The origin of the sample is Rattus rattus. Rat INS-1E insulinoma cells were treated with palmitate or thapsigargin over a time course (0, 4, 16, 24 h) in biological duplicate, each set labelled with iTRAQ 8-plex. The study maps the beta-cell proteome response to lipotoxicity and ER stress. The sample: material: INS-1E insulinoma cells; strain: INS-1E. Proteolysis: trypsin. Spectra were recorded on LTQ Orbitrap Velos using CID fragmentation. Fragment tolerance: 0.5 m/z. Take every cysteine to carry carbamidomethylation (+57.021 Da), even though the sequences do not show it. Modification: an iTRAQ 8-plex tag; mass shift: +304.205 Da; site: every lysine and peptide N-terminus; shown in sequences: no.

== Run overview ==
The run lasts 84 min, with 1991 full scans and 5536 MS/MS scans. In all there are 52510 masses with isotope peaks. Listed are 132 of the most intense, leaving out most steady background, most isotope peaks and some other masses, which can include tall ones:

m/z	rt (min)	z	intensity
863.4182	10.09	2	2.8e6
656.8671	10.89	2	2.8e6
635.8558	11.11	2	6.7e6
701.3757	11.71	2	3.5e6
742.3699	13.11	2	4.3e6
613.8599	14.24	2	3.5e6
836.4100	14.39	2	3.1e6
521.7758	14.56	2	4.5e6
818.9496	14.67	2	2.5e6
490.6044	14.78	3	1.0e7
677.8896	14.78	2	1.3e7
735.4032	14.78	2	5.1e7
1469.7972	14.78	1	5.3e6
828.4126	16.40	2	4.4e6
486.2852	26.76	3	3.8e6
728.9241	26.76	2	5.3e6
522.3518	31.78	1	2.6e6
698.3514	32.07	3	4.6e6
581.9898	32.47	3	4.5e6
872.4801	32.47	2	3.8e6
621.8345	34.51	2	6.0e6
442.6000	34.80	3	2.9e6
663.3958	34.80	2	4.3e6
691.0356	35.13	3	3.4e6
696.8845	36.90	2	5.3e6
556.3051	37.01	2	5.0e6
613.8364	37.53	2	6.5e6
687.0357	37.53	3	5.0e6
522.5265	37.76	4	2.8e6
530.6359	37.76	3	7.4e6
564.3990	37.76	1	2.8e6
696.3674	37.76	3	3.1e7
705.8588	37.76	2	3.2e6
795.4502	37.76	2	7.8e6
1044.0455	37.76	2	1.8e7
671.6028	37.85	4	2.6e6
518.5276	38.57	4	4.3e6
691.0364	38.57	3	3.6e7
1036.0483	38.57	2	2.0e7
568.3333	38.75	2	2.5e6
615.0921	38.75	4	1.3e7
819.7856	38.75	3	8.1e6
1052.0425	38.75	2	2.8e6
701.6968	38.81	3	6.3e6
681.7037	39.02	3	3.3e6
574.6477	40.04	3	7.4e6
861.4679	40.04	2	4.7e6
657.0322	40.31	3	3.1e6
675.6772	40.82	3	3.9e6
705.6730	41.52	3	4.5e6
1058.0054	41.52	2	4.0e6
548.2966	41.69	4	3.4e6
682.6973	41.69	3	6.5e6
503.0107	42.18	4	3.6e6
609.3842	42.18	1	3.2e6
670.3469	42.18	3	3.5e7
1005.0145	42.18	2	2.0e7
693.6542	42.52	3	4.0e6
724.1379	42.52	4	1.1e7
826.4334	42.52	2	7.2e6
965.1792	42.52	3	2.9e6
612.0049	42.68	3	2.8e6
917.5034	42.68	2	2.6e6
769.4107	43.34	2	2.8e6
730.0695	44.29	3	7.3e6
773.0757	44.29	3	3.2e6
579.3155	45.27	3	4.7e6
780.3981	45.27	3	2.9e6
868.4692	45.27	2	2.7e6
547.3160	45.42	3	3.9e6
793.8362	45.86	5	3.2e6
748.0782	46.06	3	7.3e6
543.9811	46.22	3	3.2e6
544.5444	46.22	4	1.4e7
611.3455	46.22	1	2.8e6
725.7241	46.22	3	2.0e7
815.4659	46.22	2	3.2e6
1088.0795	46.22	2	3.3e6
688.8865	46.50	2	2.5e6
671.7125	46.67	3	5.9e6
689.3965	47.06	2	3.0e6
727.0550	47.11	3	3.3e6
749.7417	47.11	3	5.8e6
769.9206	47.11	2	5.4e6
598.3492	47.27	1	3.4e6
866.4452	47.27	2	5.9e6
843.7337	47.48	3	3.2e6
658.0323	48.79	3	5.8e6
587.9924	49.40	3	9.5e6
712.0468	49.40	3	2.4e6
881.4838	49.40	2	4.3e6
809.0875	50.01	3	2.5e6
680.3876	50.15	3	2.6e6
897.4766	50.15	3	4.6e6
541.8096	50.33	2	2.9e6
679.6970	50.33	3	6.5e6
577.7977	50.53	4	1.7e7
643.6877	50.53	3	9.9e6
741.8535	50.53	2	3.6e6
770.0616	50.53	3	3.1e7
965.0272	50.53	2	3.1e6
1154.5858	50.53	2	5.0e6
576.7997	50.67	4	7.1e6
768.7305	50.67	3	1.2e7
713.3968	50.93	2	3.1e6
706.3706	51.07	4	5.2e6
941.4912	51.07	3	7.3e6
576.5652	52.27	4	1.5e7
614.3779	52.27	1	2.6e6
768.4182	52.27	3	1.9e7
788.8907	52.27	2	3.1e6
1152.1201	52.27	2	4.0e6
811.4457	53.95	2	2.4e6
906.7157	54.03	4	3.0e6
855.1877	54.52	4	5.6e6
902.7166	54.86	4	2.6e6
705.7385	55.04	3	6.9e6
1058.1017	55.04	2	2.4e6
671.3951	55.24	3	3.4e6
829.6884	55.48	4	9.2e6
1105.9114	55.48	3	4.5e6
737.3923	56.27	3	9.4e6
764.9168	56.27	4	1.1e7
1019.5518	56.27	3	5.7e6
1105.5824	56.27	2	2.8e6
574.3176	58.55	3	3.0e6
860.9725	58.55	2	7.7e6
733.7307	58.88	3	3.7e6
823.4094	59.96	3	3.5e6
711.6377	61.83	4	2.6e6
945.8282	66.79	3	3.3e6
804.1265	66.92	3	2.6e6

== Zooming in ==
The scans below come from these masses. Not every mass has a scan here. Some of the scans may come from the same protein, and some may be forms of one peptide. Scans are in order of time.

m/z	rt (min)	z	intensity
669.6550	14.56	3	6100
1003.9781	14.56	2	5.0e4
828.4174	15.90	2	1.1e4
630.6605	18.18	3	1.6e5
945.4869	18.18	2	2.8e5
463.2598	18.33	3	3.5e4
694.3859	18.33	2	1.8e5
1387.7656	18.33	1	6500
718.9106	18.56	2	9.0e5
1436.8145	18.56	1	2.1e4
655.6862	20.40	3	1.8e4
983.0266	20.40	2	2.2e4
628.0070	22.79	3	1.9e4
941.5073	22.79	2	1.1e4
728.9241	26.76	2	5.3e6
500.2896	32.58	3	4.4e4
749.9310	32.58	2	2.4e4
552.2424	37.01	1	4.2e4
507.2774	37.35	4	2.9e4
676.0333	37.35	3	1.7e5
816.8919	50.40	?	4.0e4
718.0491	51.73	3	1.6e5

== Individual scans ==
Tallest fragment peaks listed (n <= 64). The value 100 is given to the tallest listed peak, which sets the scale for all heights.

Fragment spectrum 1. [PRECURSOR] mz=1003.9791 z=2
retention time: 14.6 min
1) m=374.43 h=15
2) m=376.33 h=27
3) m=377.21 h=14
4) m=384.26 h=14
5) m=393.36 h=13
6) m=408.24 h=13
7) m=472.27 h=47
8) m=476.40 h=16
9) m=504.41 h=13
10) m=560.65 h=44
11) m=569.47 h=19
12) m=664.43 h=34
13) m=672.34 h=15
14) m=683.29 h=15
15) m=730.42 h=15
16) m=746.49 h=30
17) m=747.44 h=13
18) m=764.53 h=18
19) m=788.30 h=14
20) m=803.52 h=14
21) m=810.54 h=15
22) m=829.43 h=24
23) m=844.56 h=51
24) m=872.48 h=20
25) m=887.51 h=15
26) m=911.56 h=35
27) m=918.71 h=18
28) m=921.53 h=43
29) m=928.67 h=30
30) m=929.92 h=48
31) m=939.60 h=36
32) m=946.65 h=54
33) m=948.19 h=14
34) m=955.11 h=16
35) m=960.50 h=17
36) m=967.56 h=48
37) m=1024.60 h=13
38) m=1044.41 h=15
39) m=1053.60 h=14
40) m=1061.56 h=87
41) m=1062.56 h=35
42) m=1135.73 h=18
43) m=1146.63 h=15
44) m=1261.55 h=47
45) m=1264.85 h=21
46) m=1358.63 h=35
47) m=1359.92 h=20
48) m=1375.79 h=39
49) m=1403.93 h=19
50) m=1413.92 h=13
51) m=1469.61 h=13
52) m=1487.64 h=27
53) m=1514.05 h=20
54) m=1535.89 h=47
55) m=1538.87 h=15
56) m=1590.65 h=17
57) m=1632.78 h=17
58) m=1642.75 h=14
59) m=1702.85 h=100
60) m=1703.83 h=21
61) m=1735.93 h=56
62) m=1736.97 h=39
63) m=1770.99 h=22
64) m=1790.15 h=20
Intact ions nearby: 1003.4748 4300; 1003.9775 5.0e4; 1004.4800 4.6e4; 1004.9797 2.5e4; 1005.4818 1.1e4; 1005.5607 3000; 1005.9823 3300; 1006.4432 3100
Fragment assignments: 472.27 = y4, 844.56 = y8, 1061.56 = y10, 1261.55 = y12, 1375.79 = y13, 376.33 = b1, 504.41 = b2, 746.49 = b4, 946.65 = b6, 1535.89 = b12, 1735.93 = b14, 384.26 = y3-NH3, 569.47 = y5-H2O, 829.43 = b5-H2O, 928.67 = b6-H2O, 1146.63 = b8-NH3, 476.40 = a2, 918.71 = a6, 1135.73 = a8, 747.44 = b4 M+1, 1062.56 = y10 M+1, 1736.97 = b14 M+1
Possible identities:
1. AQQNTVGCGAEDAEPR (0.99)
From: protein-ribulosamine 3-kinase (Fn3k, D3ZZU8, Rattus norvegicus)

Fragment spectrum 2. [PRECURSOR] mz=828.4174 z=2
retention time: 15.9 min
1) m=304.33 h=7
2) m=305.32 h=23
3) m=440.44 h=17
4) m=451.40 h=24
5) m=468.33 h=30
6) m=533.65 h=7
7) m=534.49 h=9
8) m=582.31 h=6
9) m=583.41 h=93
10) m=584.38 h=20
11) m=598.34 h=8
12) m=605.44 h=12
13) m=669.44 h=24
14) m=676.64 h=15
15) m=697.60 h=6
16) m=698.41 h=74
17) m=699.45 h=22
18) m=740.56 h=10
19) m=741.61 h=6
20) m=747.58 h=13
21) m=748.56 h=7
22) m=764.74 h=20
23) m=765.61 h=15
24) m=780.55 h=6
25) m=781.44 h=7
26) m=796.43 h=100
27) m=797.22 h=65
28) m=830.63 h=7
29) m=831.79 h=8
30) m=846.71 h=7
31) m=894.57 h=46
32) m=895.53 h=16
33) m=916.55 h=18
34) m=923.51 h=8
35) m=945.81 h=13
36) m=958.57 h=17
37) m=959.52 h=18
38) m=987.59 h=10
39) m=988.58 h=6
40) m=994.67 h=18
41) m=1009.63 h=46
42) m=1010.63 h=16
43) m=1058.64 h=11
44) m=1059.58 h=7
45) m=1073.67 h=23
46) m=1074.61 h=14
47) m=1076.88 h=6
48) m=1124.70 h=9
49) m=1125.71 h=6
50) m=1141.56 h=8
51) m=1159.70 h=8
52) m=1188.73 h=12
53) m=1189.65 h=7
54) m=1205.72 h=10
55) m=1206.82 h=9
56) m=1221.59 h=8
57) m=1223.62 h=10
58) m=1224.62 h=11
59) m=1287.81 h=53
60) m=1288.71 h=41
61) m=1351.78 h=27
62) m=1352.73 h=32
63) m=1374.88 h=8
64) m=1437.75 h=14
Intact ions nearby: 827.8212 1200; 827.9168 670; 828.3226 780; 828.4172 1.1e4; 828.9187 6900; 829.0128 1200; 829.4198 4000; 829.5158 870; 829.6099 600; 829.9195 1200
Fragment assignments: 451.40 = y1, 598.34 = y2, 669.44 = y3, 740.56 = y4, 958.57 = y6, 1073.67 = y7, 1188.73 = y8, 468.33 = b1, 583.41 = b2, 698.41 = b3, 916.55 = b5, 987.59 = b6, 1058.64 = b7, 1205.72 = b8, 440.44 = a1, 959.52 = a6, 584.38 = b2 M+1, 699.45 = b3 M+1, 741.61 = y4 M+1, 988.58 = b6 M+1, 1059.58 = b7 M+1, 1074.61 = y7 M+1, 1189.65 = y8 M+1, 1206.82 = b8 M+1
Possible identities:
1. YDDM[Oxidation]AAAM[Oxidation]K (0.95)
From: 14-3-3 protein beta/alpha (Ywhab, P35213, Rattus norvegicus) (or a close relative)

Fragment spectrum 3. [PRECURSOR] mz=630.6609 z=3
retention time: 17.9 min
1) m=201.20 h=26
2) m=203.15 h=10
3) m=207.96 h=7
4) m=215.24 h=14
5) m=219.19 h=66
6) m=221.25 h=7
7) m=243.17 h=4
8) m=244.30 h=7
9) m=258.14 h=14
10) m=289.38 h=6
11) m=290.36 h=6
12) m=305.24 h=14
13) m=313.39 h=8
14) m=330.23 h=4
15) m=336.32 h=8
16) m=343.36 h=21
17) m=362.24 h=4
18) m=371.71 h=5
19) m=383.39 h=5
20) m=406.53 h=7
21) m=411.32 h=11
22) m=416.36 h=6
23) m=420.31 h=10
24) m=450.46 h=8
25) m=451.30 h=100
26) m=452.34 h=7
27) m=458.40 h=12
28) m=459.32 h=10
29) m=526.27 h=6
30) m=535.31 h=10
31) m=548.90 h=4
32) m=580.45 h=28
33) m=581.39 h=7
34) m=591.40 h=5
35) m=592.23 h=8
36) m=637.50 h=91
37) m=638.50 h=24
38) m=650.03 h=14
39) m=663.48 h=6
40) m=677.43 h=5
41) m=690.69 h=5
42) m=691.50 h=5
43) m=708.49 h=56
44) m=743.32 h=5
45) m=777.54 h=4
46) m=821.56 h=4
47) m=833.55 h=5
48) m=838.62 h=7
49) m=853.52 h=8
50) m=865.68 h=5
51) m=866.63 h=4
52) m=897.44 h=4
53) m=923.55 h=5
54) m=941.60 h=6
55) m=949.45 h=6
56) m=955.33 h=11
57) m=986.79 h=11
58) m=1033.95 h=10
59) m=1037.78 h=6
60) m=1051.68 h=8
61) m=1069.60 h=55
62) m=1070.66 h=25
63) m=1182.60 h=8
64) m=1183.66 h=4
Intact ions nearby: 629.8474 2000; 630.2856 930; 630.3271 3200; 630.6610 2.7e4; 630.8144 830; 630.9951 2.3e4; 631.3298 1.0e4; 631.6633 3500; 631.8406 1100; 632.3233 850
Fragment assignments: 451.30 = y1, 580.45 = y2, 637.50 = y3, 708.49 = y4, 821.56 = y5, 411.32 = y5²⁺, 1037.78 = y7, 853.52 = b5, 1069.60 = b7, 535.31 = b7²⁺, 1182.60 = b8, 592.23 = b8²⁺, 691.50 = y4-NH3, 526.27 = b7-H2O²⁺, 452.34 = y1 M+1, 581.39 = y2 M+1, 638.50 = y3 M+1, 1070.66 = b7 M+1, 1183.66 = b8 M+1
Possible identities:
1. TAM[Oxidation]DNSEIAGEK (0.99)
From: MICOS complex subunit Mic60 (Immt, Q3KR86, Rattus norvegicus)

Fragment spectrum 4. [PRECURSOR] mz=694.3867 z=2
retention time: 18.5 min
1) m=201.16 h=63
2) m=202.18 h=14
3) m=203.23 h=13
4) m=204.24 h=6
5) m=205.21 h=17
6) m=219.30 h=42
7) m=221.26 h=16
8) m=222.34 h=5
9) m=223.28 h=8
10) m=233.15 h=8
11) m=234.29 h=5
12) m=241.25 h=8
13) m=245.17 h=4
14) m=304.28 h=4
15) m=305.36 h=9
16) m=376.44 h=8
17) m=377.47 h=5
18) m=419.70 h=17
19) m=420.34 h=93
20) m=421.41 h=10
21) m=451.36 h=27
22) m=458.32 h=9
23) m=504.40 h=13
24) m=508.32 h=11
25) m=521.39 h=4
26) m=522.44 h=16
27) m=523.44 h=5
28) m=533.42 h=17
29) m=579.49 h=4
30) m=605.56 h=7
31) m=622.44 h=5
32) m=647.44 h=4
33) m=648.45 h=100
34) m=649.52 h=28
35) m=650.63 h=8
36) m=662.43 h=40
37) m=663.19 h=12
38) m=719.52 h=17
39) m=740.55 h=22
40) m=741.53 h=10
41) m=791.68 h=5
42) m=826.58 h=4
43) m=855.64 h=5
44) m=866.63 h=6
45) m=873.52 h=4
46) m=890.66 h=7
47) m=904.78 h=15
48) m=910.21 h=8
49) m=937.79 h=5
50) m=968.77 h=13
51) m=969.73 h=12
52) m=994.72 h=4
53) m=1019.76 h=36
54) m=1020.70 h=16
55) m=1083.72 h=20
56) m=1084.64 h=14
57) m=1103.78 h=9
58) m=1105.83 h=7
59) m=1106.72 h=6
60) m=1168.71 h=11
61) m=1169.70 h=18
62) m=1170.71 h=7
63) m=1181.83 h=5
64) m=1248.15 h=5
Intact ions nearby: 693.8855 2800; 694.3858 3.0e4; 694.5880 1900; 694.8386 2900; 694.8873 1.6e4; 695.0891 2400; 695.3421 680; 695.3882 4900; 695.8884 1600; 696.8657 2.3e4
Fragment assignments: 451.36 = y1, 522.44 = y2, 740.55 = y4, 855.64 = y5, 968.77 = y6, 420.34 = b1, 533.42 = b2, 648.45 = b3, 719.52 = b4, 866.63 = b5, 504.40 = y2-H2O, 421.41 = b1 M+1, 523.44 = y2 M+1, 649.52 = b3 M+1, 741.53 = y4 M+1
Possible identities:
1. DLDAM[Oxidation]AK (0.99)
From: Surfeit locus protein 1 (Surf4, A0A8L2UMZ7, Rattus norvegicus)

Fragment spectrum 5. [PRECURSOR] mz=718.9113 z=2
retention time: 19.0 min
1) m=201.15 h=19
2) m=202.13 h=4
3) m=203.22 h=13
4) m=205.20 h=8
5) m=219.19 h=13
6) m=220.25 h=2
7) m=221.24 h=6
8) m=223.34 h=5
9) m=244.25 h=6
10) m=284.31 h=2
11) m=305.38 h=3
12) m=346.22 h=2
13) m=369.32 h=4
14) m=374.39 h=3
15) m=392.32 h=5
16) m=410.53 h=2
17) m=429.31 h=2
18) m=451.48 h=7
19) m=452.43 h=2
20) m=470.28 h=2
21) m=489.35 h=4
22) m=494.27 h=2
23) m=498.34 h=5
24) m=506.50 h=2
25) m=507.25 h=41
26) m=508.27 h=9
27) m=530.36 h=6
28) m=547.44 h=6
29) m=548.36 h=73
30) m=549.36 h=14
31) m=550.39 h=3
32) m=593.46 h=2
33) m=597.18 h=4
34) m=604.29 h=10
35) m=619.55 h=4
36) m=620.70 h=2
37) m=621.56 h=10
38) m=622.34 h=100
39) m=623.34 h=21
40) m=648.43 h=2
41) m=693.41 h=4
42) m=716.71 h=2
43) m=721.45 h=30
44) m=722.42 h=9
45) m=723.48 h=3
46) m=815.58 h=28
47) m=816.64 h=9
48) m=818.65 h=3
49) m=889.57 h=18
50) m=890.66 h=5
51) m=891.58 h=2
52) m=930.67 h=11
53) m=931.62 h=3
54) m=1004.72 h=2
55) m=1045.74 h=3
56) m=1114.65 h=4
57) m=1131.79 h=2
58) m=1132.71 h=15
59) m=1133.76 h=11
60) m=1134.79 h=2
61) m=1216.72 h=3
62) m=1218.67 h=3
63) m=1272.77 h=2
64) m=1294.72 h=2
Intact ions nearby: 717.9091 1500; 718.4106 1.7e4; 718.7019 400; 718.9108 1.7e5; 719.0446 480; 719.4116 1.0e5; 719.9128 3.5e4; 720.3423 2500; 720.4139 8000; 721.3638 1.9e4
Fragment assignments: 451.48 = y1, 548.36 = y2, 619.55 = y3, 716.71 = y4, 815.58 = y5, 930.67 = y6, 1045.74 = y7, 392.32 = b1, 507.25 = b2, 622.34 = b3, 721.45 = b4, 818.65 = b5, 889.57 = b6, 530.36 = y2-H2O, 489.35 = b2-H2O, 604.29 = b3-H2O, 693.41 = a4, 452.43 = y1 M+1, 508.27 = b2 M+1, 549.36 = y2 M+1, 620.70 = y3 M+1, 623.34 = b3 M+1, 722.42 = b4 M+1, 816.64 = y5 M+1, 890.66 = b6 M+1, 931.62 = y6 M+1
Possible identities:
1. SDDVPAPK (0.99)
From: Fibronectin (Fn1, P04937, Rattus norvegicus)

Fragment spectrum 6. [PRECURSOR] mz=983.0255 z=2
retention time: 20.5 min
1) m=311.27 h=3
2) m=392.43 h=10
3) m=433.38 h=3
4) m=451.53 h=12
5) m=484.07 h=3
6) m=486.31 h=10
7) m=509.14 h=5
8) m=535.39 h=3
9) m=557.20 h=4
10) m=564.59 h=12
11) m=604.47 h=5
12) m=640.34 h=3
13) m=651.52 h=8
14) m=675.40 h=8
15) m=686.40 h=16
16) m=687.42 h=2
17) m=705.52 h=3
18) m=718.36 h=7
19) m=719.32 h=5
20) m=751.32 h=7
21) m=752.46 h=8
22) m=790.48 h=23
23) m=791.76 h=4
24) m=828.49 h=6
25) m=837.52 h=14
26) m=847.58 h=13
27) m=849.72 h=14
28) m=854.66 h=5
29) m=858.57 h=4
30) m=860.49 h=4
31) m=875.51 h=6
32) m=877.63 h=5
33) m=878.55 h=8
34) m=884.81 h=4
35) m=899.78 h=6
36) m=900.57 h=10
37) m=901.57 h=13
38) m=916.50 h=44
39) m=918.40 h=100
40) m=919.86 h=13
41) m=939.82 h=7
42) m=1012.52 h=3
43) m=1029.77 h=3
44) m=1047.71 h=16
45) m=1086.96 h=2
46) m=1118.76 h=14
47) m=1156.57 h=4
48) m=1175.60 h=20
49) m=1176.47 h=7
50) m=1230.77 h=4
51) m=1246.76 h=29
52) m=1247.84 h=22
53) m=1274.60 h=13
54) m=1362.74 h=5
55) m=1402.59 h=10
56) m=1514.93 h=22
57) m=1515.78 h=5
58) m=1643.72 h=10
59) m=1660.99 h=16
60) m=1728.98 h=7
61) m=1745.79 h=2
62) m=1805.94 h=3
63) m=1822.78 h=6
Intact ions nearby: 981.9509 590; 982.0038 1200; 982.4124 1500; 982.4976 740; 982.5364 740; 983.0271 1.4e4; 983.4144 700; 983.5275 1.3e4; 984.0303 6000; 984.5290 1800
Fragment assignments: 451.53 = y1, 564.59 = y2, 790.48 = y4, 1047.71 = y6, 1118.76 = y7, 1246.76 = y8, 604.47 = b3, 847.58 = b5, 1175.60 = b8, 1514.93 = b11, 675.40 = y3-H2O, 900.57 = b6-H2O or y5-H2O, 901.57 = b6-NH3 or y5-NH3, 918.40 = b6 or y5, 1176.47 = b8 M+1, 1247.84 = y8 M+1
Possible identities:
1. QNGDQAEQPELK (0.99)
From: Forkhead box K2 (Foxk2, A0A8I6A5H3, Rattus norvegicus)

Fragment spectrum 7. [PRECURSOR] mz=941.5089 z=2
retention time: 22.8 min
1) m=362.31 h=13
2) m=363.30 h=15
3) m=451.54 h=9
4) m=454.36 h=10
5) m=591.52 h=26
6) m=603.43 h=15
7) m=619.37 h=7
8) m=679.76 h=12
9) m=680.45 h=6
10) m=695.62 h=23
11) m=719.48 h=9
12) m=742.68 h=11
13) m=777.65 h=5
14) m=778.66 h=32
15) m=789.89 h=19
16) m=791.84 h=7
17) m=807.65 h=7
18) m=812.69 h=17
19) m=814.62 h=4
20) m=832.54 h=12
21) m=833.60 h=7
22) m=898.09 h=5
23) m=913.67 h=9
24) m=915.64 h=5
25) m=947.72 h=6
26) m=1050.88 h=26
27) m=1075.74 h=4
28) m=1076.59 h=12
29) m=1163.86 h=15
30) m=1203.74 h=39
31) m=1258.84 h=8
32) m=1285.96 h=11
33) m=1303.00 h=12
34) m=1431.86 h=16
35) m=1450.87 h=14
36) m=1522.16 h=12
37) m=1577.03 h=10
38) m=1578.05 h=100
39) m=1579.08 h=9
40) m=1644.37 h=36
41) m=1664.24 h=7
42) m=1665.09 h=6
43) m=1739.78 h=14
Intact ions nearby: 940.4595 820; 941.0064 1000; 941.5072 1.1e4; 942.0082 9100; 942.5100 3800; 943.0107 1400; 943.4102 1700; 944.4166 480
Fragment assignments: 451.54 = y1, 679.76 = y3, 807.65 = y4, 1050.88 = y6, 1163.86 = y7, 362.31 = b1, 591.52 = b4, 719.48 = b5, 832.54 = b6, 1075.74 = b8, 1203.74 = b9, 1303.00 = b10, 1431.86 = b11, 814.62 = b6-H2O, 1285.96 = b10-NH3, 833.60 = b6 M+1
Possible identities:
1. GGDGQINEQVEK (0.99)
From: Peroxisomal membrane protein PEX14 (Pex14, Q642G4, Rattus norvegicus)

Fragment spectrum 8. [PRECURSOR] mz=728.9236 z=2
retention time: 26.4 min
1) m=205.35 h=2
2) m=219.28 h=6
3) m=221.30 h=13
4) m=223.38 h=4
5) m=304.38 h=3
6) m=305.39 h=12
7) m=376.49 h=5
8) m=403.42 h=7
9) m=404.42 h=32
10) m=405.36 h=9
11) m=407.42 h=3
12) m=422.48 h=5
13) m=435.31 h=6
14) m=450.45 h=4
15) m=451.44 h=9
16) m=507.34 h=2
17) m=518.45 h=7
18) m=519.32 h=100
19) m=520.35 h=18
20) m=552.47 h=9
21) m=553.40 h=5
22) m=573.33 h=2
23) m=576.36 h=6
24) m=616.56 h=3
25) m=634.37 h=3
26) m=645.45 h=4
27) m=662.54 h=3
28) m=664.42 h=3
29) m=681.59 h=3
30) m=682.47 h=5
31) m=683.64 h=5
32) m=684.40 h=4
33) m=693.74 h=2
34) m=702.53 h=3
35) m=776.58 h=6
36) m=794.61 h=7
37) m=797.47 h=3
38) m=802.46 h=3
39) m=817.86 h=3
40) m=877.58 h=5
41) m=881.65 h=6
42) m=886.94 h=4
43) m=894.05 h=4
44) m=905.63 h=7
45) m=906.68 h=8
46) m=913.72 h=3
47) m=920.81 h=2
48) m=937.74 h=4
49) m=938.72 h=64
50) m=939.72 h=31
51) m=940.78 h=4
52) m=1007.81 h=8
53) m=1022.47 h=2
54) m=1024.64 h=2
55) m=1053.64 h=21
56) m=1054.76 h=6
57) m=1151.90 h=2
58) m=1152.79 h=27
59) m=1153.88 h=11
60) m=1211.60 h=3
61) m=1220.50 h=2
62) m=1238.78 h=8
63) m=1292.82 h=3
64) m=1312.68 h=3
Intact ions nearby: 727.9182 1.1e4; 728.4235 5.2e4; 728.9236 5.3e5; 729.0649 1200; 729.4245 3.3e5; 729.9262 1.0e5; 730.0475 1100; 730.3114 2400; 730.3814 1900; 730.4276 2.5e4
Fragment assignments: none made
Possible identities: none found

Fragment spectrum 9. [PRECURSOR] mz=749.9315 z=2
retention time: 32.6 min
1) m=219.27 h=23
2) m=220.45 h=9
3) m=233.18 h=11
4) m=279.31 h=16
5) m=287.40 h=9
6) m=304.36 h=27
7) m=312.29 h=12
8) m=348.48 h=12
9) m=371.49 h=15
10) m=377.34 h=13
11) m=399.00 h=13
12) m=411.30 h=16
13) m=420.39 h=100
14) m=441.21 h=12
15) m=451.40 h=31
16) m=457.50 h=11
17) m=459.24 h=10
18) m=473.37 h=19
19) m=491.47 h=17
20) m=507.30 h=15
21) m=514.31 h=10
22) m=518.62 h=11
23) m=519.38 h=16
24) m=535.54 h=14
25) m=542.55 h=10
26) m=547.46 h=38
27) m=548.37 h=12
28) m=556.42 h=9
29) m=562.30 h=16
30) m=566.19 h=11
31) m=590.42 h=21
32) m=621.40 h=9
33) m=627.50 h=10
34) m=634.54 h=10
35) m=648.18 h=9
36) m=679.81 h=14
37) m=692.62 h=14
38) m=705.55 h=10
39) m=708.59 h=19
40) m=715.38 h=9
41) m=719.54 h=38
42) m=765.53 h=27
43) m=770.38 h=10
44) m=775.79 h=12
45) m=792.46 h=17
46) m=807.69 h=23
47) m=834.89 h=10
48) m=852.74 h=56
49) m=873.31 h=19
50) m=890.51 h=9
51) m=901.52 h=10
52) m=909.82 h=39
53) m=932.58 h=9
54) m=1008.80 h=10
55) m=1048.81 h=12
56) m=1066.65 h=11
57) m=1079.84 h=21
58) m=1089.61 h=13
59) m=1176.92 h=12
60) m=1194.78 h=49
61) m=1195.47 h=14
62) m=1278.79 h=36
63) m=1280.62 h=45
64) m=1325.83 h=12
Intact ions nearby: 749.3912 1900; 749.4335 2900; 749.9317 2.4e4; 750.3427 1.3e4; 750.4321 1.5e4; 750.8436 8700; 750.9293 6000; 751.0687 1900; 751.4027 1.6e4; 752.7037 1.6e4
Fragment assignments: 451.40 = y1, 909.82 = y5, 1008.80 = y6, 1079.84 = y7, 420.39 = b1, 491.47 = b2, 590.42 = b3, 719.54 = b4, 1048.81 = b7, 473.37 = b2-H2O, 901.52 = b6-H2O
Possible identities:
1. DAVESIEK (0.90)
From: alpha-1,2-Mannosidase (Edem2, A6KI53, Rattus norvegicus)

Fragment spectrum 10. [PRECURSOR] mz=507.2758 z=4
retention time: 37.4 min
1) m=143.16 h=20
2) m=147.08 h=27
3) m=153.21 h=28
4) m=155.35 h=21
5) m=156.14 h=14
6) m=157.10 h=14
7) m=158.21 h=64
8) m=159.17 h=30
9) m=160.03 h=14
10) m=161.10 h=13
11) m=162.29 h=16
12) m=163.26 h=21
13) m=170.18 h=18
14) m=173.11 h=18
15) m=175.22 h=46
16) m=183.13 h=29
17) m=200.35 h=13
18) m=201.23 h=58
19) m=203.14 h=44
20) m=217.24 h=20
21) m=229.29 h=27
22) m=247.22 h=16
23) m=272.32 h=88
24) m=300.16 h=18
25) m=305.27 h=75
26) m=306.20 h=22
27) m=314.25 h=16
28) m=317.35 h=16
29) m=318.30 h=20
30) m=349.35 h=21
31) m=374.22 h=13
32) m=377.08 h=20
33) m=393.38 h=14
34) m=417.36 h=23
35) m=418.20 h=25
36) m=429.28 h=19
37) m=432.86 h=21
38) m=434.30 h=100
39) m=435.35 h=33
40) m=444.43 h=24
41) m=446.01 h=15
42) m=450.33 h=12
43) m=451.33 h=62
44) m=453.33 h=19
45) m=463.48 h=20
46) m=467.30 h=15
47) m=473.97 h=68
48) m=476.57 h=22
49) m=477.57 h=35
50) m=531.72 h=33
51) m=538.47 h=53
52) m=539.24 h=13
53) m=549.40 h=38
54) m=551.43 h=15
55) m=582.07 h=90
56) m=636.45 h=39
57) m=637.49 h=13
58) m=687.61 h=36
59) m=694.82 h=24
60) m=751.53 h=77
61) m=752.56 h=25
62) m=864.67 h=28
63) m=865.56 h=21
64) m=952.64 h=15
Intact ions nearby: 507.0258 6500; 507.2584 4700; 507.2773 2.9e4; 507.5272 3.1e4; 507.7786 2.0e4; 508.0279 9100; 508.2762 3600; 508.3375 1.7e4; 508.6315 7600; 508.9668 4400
Fragment assignments: 175.22 = y1, 272.32 = y2, 417.36 = y4²⁺, 473.97 = y5²⁺, 538.47 = y6²⁺, 582.07 = y7²⁺, 434.30 = b1, 549.40 = b2, 636.45 = b3, 751.53 = b4, 864.67 = b5, 476.57 = b6²⁺, 158.21 = y1-NH3, 467.30 = b6-H2O²⁺, 531.72 = y11³⁺ or b7-H2O²⁺, 435.35 = b1 M+1, 637.49 = b3 M+1, 752.56 = b4 M+1
Possible identities:
1. EDSDLSELEKPR (0.99)
From: Isoform 3 of Sister chromatid cohesion protein PDS5 homolog B (Pds5b, Q6TRW4-3, Rattus norvegicus)

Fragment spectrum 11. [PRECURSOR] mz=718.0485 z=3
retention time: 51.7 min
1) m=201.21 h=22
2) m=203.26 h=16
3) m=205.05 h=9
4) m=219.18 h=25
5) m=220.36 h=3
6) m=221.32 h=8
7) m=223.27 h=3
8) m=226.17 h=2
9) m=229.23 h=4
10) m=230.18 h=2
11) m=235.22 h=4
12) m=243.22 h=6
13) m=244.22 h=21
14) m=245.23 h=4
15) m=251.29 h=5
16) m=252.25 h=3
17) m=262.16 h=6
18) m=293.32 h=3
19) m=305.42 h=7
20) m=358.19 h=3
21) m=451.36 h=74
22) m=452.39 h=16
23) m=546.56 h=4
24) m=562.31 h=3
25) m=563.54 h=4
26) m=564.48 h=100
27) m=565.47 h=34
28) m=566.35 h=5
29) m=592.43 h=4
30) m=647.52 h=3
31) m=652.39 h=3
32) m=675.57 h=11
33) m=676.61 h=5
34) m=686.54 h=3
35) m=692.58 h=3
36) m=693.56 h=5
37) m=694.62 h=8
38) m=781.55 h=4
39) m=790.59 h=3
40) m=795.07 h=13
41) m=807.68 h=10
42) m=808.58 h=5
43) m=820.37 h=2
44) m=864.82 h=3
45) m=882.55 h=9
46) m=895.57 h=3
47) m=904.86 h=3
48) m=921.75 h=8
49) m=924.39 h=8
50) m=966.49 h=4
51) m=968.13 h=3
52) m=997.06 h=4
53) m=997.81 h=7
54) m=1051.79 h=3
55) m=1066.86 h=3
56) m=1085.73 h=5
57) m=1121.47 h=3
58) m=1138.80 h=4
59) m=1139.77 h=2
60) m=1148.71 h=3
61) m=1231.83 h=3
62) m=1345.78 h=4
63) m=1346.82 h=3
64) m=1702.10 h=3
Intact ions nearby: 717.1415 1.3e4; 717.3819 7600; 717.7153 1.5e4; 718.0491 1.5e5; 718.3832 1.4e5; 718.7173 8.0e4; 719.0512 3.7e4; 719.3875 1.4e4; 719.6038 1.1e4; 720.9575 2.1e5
Fragment assignments: 451.36 = y1, 564.48 = y2, 693.56 = y3, 807.68 = y4, 921.75 = y5, 686.54 = y9²⁺, 694.62 = b3, 781.55 = b4, 882.55 = b5, 1231.83 = b8, 1345.78 = b9, 546.56 = y2-H2O, 675.57 = y3-H2O, 790.59 = y4-NH3, 676.61 = y3-H2O M+1, 808.58 = y4 M+1, 1346.82 = b9 M+1
Possible identities:
1. FLESTDSFNNELK (0.99)
From: SWI/SNF-related matrix-associated actin-dependent regulator of chromatin subfamily E member 1 (Smarce1, Q56A18, Rattus norvegicus)

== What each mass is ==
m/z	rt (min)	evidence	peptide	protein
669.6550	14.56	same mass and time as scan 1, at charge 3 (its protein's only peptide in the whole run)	AQQNTVGCGAEDAEPR	Fn3k (rests on one peptide)
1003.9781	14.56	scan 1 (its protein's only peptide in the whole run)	AQQNTVGCGAEDAEPR	Fn3k (rests on one peptide)
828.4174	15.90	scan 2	YDDM[Oxidation]AAAM[Oxidation]K	Ywhab (or a close relative)
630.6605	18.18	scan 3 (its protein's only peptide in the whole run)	TAM[Oxidation]DNSEIAGEK	Immt (rests on one peptide)
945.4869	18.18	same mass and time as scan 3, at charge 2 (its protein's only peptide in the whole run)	TAM[Oxidation]DNSEIAGEK	Immt (rests on one peptide)
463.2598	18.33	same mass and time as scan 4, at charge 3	DLDAM[Oxidation]AK	Surf4
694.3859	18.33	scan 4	DLDAM[Oxidation]AK	Surf4
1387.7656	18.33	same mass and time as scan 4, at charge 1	DLDAM[Oxidation]AK	Surf4
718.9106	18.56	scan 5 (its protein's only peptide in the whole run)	SDDVPAPK	Fn1 (rests on one peptide)
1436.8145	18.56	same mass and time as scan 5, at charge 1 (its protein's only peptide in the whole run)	SDDVPAPK	Fn1 (rests on one peptide)
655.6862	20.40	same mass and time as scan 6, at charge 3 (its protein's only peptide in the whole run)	QNGDQAEQPELK	Foxk2 (rests on one peptide)
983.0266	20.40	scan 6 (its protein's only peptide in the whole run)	QNGDQAEQPELK	Foxk2 (rests on one peptide)
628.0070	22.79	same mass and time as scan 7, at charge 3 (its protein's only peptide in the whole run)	GGDGQINEQVEK	Pex14 (rests on one peptide)
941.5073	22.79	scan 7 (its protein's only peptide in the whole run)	GGDGQINEQVEK	Pex14 (rests on one peptide)
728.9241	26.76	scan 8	not assigned	-
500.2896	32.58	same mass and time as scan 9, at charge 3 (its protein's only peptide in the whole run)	DAVESIEK	Edem2 (rests on one peptide)
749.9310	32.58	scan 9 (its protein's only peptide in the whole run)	DAVESIEK	Edem2 (rests on one peptide)
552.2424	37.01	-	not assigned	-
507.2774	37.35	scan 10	EDSDLSELEKPR	Pds5b
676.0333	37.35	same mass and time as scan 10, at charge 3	EDSDLSELEKPR	Pds5b
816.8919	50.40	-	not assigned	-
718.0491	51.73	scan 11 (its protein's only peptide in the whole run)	FLESTDSFNNELK	Smarce1 (rests on one peptide)